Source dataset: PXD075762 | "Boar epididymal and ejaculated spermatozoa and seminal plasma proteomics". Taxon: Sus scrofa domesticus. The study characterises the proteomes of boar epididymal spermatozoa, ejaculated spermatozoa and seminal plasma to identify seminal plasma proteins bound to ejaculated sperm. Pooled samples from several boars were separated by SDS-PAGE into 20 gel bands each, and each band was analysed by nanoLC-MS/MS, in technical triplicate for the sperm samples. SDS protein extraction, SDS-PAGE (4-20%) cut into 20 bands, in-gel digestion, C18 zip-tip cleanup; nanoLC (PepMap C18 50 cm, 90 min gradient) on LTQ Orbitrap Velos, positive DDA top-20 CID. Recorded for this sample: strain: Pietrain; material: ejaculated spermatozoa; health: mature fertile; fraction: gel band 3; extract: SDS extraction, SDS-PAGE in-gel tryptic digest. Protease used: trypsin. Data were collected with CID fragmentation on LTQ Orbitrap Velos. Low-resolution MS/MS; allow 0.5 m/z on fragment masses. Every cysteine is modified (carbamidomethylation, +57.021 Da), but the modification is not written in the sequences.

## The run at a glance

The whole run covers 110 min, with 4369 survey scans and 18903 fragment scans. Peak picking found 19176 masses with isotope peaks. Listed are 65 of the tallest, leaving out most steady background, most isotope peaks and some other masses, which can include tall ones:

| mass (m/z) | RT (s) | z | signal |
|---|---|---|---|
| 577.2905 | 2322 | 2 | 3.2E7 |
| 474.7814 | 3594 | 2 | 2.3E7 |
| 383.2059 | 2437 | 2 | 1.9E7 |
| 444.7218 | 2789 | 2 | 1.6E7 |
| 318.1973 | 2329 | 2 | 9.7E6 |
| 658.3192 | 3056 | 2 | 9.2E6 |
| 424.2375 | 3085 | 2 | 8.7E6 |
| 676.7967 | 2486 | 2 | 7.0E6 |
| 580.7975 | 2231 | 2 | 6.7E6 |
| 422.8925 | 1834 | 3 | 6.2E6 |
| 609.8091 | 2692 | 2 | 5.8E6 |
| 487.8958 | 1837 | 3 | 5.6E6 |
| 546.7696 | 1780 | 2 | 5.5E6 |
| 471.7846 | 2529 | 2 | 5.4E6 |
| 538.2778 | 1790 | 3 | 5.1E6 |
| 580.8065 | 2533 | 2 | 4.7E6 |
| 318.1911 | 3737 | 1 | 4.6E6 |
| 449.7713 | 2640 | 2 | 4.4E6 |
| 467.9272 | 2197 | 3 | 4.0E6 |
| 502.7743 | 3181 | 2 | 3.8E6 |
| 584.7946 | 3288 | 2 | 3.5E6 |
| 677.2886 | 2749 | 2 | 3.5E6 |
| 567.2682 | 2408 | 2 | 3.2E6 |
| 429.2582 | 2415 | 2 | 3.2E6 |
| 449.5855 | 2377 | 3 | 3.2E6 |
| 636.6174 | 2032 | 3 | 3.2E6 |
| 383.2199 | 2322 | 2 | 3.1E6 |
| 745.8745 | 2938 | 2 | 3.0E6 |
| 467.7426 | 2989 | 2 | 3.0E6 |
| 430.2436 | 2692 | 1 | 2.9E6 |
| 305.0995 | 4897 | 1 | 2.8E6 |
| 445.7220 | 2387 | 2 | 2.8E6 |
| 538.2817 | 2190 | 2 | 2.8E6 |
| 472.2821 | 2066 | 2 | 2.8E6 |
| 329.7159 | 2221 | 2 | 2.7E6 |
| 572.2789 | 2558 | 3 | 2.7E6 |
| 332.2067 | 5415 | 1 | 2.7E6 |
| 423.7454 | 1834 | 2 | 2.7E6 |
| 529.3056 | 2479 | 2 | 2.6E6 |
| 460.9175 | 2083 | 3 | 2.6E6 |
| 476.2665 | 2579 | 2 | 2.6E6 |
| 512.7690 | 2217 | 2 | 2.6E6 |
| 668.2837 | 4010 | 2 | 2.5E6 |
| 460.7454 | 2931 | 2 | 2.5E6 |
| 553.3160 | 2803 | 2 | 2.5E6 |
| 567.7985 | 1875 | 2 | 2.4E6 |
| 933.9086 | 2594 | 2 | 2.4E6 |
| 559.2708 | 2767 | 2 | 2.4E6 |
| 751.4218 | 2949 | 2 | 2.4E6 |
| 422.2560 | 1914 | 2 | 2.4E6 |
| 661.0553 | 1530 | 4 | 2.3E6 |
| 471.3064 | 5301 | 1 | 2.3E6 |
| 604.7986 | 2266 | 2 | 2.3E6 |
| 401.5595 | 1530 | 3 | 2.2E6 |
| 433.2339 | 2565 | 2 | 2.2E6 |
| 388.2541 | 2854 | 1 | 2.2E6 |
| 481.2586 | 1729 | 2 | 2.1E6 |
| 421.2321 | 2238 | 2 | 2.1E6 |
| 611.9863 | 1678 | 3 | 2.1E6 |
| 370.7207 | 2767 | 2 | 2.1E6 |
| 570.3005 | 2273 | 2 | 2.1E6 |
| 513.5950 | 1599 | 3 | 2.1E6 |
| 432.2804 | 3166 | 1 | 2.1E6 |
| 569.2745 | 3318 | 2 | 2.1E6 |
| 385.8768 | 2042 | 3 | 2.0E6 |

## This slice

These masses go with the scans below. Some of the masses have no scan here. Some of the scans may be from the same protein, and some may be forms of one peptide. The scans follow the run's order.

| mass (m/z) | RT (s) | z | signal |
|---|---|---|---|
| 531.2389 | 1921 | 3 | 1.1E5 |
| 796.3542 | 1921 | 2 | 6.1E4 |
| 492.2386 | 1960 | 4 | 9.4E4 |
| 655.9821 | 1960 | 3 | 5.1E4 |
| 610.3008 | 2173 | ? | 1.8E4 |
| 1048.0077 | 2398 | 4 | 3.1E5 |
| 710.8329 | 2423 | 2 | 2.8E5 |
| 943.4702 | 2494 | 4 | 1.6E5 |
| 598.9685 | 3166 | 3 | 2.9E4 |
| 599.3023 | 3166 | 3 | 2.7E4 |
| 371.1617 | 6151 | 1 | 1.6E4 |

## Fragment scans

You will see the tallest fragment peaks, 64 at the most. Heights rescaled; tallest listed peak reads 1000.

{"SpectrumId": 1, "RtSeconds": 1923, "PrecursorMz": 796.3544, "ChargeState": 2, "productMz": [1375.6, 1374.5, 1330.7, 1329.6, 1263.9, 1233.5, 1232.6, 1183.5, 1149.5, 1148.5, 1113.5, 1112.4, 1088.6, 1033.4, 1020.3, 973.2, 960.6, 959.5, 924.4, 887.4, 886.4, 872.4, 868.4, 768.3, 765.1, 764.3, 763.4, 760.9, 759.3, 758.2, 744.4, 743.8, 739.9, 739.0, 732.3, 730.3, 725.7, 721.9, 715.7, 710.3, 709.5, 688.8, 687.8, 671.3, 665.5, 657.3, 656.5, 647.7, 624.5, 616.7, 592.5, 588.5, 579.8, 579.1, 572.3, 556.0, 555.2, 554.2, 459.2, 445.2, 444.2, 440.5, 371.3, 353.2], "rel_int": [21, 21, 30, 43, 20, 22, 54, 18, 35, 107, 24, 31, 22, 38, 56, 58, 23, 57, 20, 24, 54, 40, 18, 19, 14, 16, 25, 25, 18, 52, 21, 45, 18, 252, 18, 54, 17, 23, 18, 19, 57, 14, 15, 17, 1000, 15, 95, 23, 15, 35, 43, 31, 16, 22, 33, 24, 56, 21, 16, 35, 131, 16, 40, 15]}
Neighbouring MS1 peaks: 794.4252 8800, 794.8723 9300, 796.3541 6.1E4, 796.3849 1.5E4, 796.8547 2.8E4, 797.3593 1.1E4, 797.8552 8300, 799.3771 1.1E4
Peptide candidates:
* DFPGSESYHQPEAK 0.99
Source protein: Septin 4 (SEPTIN4, A0A5G2QVH7)
Ions assigned:
444.2	y4
572.3	y5
709.5	y6
872.4	y7
959.5	y8
1088.6	y9
1232.6	y11
1329.6	y12
665.5	y12++
739.0	y13++
1020.3	b9
1148.5	b10
1374.5	b12
555.2	y5-NH3
656.5	y12-H2O++
445.2	y4 13C
710.3	y6 13C
960.6	y8 13C
1149.5	b10 13C
1233.5	y11 13C
1330.7	y12 13C
1375.6	b12 13C

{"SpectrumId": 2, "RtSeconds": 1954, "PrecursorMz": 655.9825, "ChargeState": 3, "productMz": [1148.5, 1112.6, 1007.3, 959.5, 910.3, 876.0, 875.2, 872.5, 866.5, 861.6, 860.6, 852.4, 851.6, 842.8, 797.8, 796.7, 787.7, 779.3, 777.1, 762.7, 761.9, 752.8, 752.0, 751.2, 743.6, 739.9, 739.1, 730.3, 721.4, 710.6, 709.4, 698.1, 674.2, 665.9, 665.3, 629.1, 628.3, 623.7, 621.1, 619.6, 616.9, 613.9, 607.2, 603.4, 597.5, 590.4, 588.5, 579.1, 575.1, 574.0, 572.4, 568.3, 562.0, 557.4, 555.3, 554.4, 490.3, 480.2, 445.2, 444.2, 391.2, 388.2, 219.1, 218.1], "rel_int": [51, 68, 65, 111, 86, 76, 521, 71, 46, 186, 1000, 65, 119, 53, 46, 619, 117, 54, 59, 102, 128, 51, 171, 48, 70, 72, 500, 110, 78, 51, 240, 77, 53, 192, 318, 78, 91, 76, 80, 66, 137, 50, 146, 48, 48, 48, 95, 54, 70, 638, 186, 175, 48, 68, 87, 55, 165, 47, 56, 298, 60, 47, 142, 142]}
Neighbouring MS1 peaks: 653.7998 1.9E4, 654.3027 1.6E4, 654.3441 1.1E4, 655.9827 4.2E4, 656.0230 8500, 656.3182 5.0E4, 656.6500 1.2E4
Relative to scan 1, this peptide measures about 374.23 Da heavier. Shared peaks include that scan's y4, y5, y6, y7, y8, y12++ and y13++.
Peptide candidates:
* FVKDFPGSESYHQPEAK 0.99
Source protein: Septin 4 (SEPTIN4, A0A5G2QVH7)
Ions assigned:
218.1	y2
444.2	y4
572.4	y5
709.4	y6
872.5	y7
959.5	y8
480.2	y8++
588.5	y10++
616.9	y11++
665.3	y12++
739.1	y13++
796.7	y14++
860.6	y15++
574.0	y15+++
490.3	b4
698.1	b12++
761.9	b13++
875.2	b15++
554.4	y5-H2O
555.3	y5-NH3
851.6	y15-H2O++
607.2	y16+++ or b16+++
730.3	y13-NH3++ or y13-H2O++
910.3	y16++ or b16++
445.2	y4 13C
710.6	y6 13C

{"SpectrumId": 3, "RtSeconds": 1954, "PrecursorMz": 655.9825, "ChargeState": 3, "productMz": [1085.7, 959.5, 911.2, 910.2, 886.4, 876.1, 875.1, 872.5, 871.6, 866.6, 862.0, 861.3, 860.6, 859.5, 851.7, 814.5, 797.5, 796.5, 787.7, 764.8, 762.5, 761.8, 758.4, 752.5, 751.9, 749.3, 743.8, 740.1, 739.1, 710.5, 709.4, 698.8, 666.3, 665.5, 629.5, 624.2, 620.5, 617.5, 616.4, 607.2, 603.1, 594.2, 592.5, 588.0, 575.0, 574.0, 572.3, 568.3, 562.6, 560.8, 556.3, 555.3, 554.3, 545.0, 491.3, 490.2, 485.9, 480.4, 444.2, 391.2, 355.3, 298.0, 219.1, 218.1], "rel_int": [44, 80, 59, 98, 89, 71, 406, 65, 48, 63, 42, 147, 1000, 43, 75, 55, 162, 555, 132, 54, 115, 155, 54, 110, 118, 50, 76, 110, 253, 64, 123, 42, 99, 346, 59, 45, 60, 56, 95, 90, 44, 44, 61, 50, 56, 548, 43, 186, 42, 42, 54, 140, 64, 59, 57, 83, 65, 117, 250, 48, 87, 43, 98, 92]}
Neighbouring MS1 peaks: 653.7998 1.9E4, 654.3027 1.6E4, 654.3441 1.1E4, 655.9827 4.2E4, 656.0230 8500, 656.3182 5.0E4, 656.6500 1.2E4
The same precursor as scan 2 and at about the same time. Shared peaks include scan 2's y7, y8, y8++, y12++, y13++, y14++, y15++ and y15+++.
Peptide candidates:
* FVKDFPGSESYHQPEAK 0.99
Source protein: Septin 4 (SEPTIN4, A0A5G2QVH7)
Ions assigned:
218.1	y2
444.2	y4
572.3	y5
709.4	y6
355.3	y6++
872.5	y7
959.5	y8
480.4	y8++
545.0	y9++
665.5	y12++
739.1	y13++
796.5	y14++
860.6	y15++
574.0	y15+++
910.2	y16++
490.2	b4
629.5	b11++
761.8	b13++
875.1	b15++
554.3	y5-H2O
555.3	y5-NH3
219.1	a2
607.2	y16+++ or b16+++
556.3	y5-NH3 13C
710.5	y6 13C

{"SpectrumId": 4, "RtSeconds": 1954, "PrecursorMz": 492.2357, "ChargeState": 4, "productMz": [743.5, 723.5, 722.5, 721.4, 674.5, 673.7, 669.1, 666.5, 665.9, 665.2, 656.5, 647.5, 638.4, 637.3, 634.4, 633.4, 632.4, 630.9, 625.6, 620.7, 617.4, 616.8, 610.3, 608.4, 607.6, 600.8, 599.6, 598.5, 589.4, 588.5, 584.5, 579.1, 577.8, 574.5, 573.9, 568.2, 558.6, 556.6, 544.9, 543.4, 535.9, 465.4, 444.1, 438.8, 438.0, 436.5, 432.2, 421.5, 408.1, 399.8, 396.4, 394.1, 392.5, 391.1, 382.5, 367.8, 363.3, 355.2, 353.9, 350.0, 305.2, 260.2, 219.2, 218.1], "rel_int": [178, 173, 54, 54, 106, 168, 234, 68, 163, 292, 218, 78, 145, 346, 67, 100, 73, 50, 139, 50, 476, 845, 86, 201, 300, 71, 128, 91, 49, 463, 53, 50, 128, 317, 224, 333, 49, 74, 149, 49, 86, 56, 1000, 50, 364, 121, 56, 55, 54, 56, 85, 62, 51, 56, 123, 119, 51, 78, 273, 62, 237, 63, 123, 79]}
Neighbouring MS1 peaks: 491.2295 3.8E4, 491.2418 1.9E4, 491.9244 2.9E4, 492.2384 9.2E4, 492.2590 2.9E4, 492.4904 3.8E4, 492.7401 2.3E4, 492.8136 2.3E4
Same neutral mass as scan 2, at another charge and at about the same time. The peaks in common include scan 2's y2, y4, y10++, y11++ and y12++.
Peptide candidates:
* FVKDFPGSESYHQPEAK 0.90
Source protein: Septin 4 (SEPTIN4, A0A5G2QVH7)
Ions assigned:
218.1	y2
444.1	y4
544.9	y9++
588.5	y10++
616.8	y11++
665.2	y12++
637.3	b5
367.8	b6++
396.4	b7++
219.2	a2
638.4	b5 13C

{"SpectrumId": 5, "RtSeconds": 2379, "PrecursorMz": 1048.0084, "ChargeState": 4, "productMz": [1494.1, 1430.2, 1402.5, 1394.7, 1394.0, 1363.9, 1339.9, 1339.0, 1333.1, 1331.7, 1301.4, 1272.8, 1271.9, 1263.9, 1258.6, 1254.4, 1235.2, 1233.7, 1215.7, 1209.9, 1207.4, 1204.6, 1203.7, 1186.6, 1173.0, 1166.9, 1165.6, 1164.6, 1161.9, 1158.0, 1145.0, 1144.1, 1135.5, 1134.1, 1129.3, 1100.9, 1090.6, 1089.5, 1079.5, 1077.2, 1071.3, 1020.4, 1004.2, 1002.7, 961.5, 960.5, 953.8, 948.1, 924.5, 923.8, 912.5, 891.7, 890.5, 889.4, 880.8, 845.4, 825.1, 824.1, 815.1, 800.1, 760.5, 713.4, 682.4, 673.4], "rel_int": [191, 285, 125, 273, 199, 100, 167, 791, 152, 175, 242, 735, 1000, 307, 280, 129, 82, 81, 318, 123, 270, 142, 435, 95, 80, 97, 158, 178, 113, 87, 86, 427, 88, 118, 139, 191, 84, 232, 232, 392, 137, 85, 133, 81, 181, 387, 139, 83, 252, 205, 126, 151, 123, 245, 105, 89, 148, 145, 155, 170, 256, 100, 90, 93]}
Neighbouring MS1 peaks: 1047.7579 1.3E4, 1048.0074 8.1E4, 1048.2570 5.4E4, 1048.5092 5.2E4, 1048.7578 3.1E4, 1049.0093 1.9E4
Peptide candidates:
* LQQGHNTQQEPTAQQRPLTQQEPFAQNEAESQQELR as its M+1 isotope 0.35
* LQQGHN[+0.9840]TQQEPTAQQRPLTQQEPFAQNEAESQQELR 0.20
* LQ[+0.9840]QGHNTQQEPTAQQRPLTQQEPFAQNEAESQQELR 0.10
* LQQGHNTQ[+0.9840]QEPTAQQRPLTQQEPFAQNEAESQQELR 0.05
Source protein: Uncharacterized protein (A0A8D1XW70), if the peptide is right
Ions assigned for the first candidate:
673.4	y5
760.5	y6
960.5	y8
1089.5	y9
1203.7	y10
1331.7	y11
824.1	y14++
1164.6	b10
1207.4	b21++
1271.9	b22++
1394.0	b24++
1077.2	b28+++
1215.7	b32+++
1339.0	b35+++
1186.6	y10-NH3
1134.1	b20-H2O++
889.4	y7 or b8-H2O
961.5	y8 13C
1090.6	y9 13C
1165.6	b10 13C
1204.6	y10 13C

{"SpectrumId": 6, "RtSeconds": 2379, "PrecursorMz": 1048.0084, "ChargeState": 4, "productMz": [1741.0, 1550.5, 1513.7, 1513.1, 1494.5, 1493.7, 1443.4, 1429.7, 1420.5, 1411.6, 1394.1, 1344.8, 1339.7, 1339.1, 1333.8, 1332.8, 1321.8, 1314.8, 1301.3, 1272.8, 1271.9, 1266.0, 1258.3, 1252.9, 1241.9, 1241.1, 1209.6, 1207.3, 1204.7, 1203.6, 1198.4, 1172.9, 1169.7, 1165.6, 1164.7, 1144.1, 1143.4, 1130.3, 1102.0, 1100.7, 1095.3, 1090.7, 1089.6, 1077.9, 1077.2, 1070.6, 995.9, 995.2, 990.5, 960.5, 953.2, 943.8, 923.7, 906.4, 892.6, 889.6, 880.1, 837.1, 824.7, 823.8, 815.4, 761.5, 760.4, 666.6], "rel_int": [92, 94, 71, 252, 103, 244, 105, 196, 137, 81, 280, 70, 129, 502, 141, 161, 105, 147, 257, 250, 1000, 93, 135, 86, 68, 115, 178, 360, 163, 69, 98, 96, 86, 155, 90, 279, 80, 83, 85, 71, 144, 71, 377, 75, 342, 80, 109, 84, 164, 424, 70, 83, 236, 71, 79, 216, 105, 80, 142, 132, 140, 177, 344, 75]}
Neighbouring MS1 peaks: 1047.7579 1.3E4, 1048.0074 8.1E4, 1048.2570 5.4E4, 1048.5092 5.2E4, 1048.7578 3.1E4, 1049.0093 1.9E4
Peptide candidates:
* LQQGHN[+0.9840]TQQEPTAQQRPLTQQEPFAQNEAESQQELR 0.10
* LQQGHNTQQEPTAQQRPLTQ[+0.9840]QEPFAQNEAESQQELR 0.10
* LQQGHNTQQEPTAQQ[+0.9840]RPLTQQEPFAQNEAESQQELR 0.10
* LQQGHNTQQEPTAQQRPLTQQ[+0.9840]EPFAQNEAESQQELR 0.05
Positional isomers that this scan does not fully resolve.
Source protein: Uncharacterized protein (A0A8D1XW70), if the peptide is right
Ions assigned for the first candidate:
760.4	y6
889.6	y7
960.5	y8
1089.6	y9
1203.6	y10
666.6	y11++
1513.1	y26++
1165.6	b10
1271.9	b22++
1429.7	b25++
1077.2	b28+++
1339.1	b35+++
1070.6	b19-H2O++
761.5	y6 13C
1090.7	y9 13C

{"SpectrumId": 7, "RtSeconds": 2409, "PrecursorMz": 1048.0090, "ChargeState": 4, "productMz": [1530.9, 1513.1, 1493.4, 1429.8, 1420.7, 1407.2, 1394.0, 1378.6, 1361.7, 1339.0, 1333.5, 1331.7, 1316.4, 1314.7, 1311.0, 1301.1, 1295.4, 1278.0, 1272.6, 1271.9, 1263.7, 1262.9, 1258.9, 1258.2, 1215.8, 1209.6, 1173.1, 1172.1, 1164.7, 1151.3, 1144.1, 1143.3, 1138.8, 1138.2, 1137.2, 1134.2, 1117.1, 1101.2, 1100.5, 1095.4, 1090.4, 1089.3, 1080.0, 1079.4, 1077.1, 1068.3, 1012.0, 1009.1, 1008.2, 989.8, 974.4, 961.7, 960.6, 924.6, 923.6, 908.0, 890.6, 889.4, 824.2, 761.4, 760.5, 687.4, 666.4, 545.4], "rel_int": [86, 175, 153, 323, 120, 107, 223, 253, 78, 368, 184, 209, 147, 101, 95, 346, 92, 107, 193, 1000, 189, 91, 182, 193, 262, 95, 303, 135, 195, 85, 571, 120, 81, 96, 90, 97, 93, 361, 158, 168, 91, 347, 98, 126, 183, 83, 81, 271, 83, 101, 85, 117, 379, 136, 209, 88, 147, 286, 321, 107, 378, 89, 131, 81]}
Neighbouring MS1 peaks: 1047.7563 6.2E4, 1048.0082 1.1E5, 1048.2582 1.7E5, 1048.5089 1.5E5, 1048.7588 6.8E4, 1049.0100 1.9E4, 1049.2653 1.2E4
Peptide candidates:
* LQQGHNTQQEPTAQQRPLTQQEPFAQNEAESQQELR as its M+1 isotope 0.50
* LQQGHNTQQEPTAQQ[+0.9840]RPLTQQEPFAQNEAESQQELR 0.10
* LQQGHNTQQEPTAQ[+0.9840]QRPLTQQEPFAQNEAESQQELR 0.10
* LQQGHNTQQEPTAQQRPLTQQ[+0.9840]EPFAQNEAESQQELR 0.05
Source protein: Uncharacterized protein (A0A8D1XW70), if the peptide is right
Ions assigned for the first candidate:
545.4	y4
760.5	y6
889.4	y7
960.6	y8
1331.7	y11
666.4	y11++
824.2	y14++
1172.1	y20++
1513.1	y26++
1164.7	b10
1079.4	b19++
1143.3	b20++
1271.9	b22++
1394.0	b24++
1493.4	b26++
1301.1	b34+++
1339.0	b35+++
1134.2	b20-H2O++
890.6	y7 13C
961.7	y8 13C

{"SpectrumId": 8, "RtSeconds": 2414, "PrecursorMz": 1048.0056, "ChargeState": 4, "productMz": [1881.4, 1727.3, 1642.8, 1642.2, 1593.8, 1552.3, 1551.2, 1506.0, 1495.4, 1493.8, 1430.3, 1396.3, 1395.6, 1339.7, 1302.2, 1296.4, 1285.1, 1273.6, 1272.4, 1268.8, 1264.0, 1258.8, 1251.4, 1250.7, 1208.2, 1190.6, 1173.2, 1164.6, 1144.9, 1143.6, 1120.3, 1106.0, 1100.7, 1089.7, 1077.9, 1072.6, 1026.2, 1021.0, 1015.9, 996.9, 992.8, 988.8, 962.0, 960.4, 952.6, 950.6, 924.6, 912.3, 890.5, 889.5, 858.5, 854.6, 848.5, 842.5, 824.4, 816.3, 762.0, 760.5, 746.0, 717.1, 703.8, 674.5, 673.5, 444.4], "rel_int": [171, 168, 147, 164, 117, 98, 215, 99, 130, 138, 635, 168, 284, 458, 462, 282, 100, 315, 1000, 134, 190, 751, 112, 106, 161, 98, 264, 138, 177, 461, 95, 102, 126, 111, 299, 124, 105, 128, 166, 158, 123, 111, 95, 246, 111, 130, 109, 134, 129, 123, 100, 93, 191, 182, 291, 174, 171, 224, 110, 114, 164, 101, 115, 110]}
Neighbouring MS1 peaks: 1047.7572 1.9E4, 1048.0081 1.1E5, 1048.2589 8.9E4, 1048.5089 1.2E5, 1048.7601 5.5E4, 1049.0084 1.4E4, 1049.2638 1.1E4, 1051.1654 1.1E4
Peptide candidates:
* LQQGHNTQQEPTAQQRPLTQ[+0.9840]QEPFAQNEAESQQELR 0.35
* LQQGHNTQQEPTAQQ[+0.9840]RPLTQQEPFAQNEAESQQELR 0.15
* LQQGHNTQQEPTAQ[+0.9840]QRPLTQQEPFAQNEAESQQELR 0.10
Positional isomers that this scan does not fully resolve.
Source protein: Uncharacterized protein (A0A8D1XW70), if the peptide is right
Ions assigned for the first candidate:
673.5	y5
760.5	y6
889.5	y7
960.4	y8
1089.7	y9
952.6	y16++
1250.7	y21++
1164.6	b10
1143.6	b20++
1272.4	b22++
1493.8	b26++
1551.2	b27++

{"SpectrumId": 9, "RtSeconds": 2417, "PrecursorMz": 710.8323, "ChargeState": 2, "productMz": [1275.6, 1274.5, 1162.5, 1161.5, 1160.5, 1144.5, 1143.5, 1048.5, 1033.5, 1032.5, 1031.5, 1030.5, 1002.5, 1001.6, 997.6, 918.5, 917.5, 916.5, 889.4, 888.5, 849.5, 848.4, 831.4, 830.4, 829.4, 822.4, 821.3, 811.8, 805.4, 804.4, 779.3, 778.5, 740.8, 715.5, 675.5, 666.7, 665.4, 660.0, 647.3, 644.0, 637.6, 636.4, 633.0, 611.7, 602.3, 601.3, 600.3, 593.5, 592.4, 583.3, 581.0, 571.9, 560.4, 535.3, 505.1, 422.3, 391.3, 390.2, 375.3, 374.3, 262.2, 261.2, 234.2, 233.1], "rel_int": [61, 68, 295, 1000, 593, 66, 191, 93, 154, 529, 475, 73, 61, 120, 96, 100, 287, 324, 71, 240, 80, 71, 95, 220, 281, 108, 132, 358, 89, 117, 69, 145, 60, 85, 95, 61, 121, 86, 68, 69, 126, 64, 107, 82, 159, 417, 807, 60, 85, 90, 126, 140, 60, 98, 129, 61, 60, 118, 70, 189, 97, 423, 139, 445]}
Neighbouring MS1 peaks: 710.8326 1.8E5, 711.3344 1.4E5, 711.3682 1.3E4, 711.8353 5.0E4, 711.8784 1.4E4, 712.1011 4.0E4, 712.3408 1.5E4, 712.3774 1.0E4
Peptide candidates:
* FLEDSDNPELNK 0.99
Source protein: Septin 4 (SEPTIN4, A0A5G2QVH7)
Ions assigned:
374.3	y3
600.3	y5
829.4	y7
916.5	y8
1031.5	y9
1160.5	y10
581.0	y10++
390.2	b3
505.1	b4
821.3	b7
1274.5	b11
583.3	y5-NH3
571.9	y10-H2O++
804.4	b7-NH3
1030.5	b9-NH3
233.1	a2
261.2	y2 or b2
1143.5	b10-NH3 or y10-NH3
601.3	y5 13C
1275.6	b11 13C

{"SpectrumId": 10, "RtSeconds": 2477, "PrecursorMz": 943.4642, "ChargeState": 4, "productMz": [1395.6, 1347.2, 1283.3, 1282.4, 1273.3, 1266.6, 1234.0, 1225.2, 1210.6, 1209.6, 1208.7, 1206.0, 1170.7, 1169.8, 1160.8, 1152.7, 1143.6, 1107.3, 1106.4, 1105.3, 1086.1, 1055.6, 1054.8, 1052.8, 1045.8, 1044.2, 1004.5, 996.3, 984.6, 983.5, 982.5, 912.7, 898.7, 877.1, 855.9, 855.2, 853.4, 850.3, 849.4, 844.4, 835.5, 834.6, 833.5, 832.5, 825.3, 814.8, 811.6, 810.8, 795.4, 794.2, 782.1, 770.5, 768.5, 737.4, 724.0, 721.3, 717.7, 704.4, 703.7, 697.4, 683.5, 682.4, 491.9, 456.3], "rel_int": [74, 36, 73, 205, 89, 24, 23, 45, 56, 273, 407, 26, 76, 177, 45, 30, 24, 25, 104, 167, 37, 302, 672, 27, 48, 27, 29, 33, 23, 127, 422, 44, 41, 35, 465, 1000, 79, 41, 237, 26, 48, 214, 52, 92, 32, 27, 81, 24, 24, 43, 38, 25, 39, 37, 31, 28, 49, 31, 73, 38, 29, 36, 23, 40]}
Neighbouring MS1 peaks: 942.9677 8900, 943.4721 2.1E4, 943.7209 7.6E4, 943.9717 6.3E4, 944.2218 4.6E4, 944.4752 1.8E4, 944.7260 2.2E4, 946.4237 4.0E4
Peptide candidates:
* LVSRPNWEPEPQETPNTQPESGQEKTPIAQPASK 0.90
Source protein: Uncharacterized protein (A0A8D1XW70)
Ions assigned:
811.6	y8
912.7	y9
834.6	y16++
1054.8	y20++
1105.3	y21++
1282.4	y24++
855.2	y24+++
456.3	b4
853.4	b7
982.5	b8
1208.7	b10
832.5	b14++
1052.8	b18++
1273.3	y24-H2O++
1169.8	y11 or y22++
983.5	b8 13C
1209.6	b10 13C

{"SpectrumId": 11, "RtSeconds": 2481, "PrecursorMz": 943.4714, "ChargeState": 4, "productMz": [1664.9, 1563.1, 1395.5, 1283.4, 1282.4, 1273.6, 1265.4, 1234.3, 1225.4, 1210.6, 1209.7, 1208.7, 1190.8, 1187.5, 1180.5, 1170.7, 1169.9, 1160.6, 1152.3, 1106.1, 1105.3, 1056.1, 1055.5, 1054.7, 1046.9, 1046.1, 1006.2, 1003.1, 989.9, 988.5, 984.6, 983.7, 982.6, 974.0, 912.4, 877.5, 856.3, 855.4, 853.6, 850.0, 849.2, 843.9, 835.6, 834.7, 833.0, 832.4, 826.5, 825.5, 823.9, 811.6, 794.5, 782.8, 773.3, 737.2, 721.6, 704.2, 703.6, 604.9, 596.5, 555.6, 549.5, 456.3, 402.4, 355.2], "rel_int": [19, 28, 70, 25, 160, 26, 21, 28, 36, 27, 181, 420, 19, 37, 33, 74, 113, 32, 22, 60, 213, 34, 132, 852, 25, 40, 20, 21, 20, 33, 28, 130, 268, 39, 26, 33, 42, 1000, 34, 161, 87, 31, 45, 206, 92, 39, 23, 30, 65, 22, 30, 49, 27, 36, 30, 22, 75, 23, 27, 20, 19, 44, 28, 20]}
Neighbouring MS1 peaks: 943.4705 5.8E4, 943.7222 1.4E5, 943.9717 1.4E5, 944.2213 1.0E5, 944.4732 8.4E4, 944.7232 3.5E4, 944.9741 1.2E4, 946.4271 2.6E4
The same precursor as scan 10 and at about the same time. The peaks in common include that scan's b10, y8, y9, y16++, y20++, y21++, y24++ and y24+++.
Peptide candidates:
* LVSRPNWEPEPQETPNTQPESGQEKTPIAQPASK 0.90
Source protein: Uncharacterized protein (A0A8D1XW70)
Ions assigned:
402.4	y4
811.6	y8
912.4	y9
721.6	y14++
834.7	y16++
1054.7	y20++
703.6	y20+++
1105.3	y21++
1282.4	y24++
855.4	y24+++
1395.5	y26++
456.3	b4
853.6	b7
982.6	b8
1208.7	b10
604.9	b10++
988.5	b17++
794.5	y8-NH3
849.2	y24-H2O+++
1169.9	y22++ or y11
983.7	b8 13C
1209.7	b10 13C

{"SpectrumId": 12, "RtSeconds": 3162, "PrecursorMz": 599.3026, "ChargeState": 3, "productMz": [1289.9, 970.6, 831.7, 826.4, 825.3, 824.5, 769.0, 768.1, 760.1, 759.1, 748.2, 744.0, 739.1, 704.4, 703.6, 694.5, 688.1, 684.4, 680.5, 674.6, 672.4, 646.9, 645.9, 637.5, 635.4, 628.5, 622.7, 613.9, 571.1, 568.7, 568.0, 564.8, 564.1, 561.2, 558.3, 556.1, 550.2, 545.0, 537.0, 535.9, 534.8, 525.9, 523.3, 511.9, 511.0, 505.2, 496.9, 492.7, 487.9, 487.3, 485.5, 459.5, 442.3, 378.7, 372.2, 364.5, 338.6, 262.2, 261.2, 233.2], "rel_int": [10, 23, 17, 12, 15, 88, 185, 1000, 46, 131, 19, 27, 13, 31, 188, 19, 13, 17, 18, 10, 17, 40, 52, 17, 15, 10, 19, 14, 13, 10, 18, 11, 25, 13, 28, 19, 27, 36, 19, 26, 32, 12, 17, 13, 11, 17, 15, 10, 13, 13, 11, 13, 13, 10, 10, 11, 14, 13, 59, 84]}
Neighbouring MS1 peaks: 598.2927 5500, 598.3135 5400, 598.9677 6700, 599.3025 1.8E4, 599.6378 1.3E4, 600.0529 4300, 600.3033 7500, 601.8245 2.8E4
Peptide candidates:
* FLEDSDNPELNKFVK as its M+1 isotope 0.99
Source protein: Septin 4 (SEPTIN4, A0A5G2QVH7)
Ions assigned:
545.0	y9++
645.9	y11++
703.6	y12++
768.1	y13++
824.5	y14++
550.2	y14+++
759.1	y13-H2O++
233.2	a2
564.1	a5

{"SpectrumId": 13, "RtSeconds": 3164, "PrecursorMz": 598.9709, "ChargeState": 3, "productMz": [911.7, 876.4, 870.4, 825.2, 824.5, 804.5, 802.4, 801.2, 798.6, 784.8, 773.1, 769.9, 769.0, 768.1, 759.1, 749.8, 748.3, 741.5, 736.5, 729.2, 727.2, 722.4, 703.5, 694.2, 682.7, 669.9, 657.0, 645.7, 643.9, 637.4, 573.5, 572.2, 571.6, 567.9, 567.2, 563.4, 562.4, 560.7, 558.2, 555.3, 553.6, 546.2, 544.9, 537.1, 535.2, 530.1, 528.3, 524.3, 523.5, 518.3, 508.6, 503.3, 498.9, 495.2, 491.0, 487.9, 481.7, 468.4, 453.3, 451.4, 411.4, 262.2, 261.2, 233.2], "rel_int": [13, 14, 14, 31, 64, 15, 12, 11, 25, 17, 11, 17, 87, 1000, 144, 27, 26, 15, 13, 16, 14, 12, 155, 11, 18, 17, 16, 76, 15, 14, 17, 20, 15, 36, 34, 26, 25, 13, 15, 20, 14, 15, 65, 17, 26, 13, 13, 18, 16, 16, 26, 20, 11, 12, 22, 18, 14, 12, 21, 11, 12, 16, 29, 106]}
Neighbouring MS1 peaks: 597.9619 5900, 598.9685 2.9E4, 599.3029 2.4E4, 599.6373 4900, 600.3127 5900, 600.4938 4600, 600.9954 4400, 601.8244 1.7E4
Peptide candidates:
* FLEDSDNPELNKFVK 0.99
Source protein: Septin 4 (SEPTIN4, A0A5G2QVH7)
Ions assigned:
748.3	y6
544.9	y9++
703.5	y12++
768.1	y13++
824.5	y14++
261.2	b2
503.3	y4-H2O
759.1	y13-H2O++
233.2	a2

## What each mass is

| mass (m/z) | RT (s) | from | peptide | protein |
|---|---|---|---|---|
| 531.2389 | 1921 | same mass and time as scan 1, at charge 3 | DFPGSESYHQPEAK | SEPTIN4 |
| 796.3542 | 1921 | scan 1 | DFPGSESYHQPEAK | SEPTIN4 |
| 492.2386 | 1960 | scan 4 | FVKDFPGSESYHQPEAK | SEPTIN4 |
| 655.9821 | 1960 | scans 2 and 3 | FVKDFPGSESYHQPEAK | SEPTIN4 |
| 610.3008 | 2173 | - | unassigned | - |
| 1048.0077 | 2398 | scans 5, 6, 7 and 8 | LQQGHNTQQEPTAQQRPLTQQEPFAQNEAESQQELR as its M+1 isotope (only a guess) | Uncharacterized protein (A0A8D1XW70), if the peptide is right |
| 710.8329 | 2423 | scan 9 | FLEDSDNPELNK | SEPTIN4 |
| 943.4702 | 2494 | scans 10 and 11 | LVSRPNWEPEPQETPNTQPESGQEKTPIAQPASK | Uncharacterized protein (A0A8D1XW70) |
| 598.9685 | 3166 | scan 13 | FLEDSDNPELNKFVK | SEPTIN4 |
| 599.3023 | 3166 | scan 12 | FLEDSDNPELNKFVK as its M+1 isotope | SEPTIN4 |
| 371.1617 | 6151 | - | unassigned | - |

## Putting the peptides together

- Scans 1, 2, 3, 4, 9, 12 and 13: 4 peptides of Septin 4 (SEPTIN4, A0A5G2QVH7). These scans cover residues 116-144 of its 569 residues.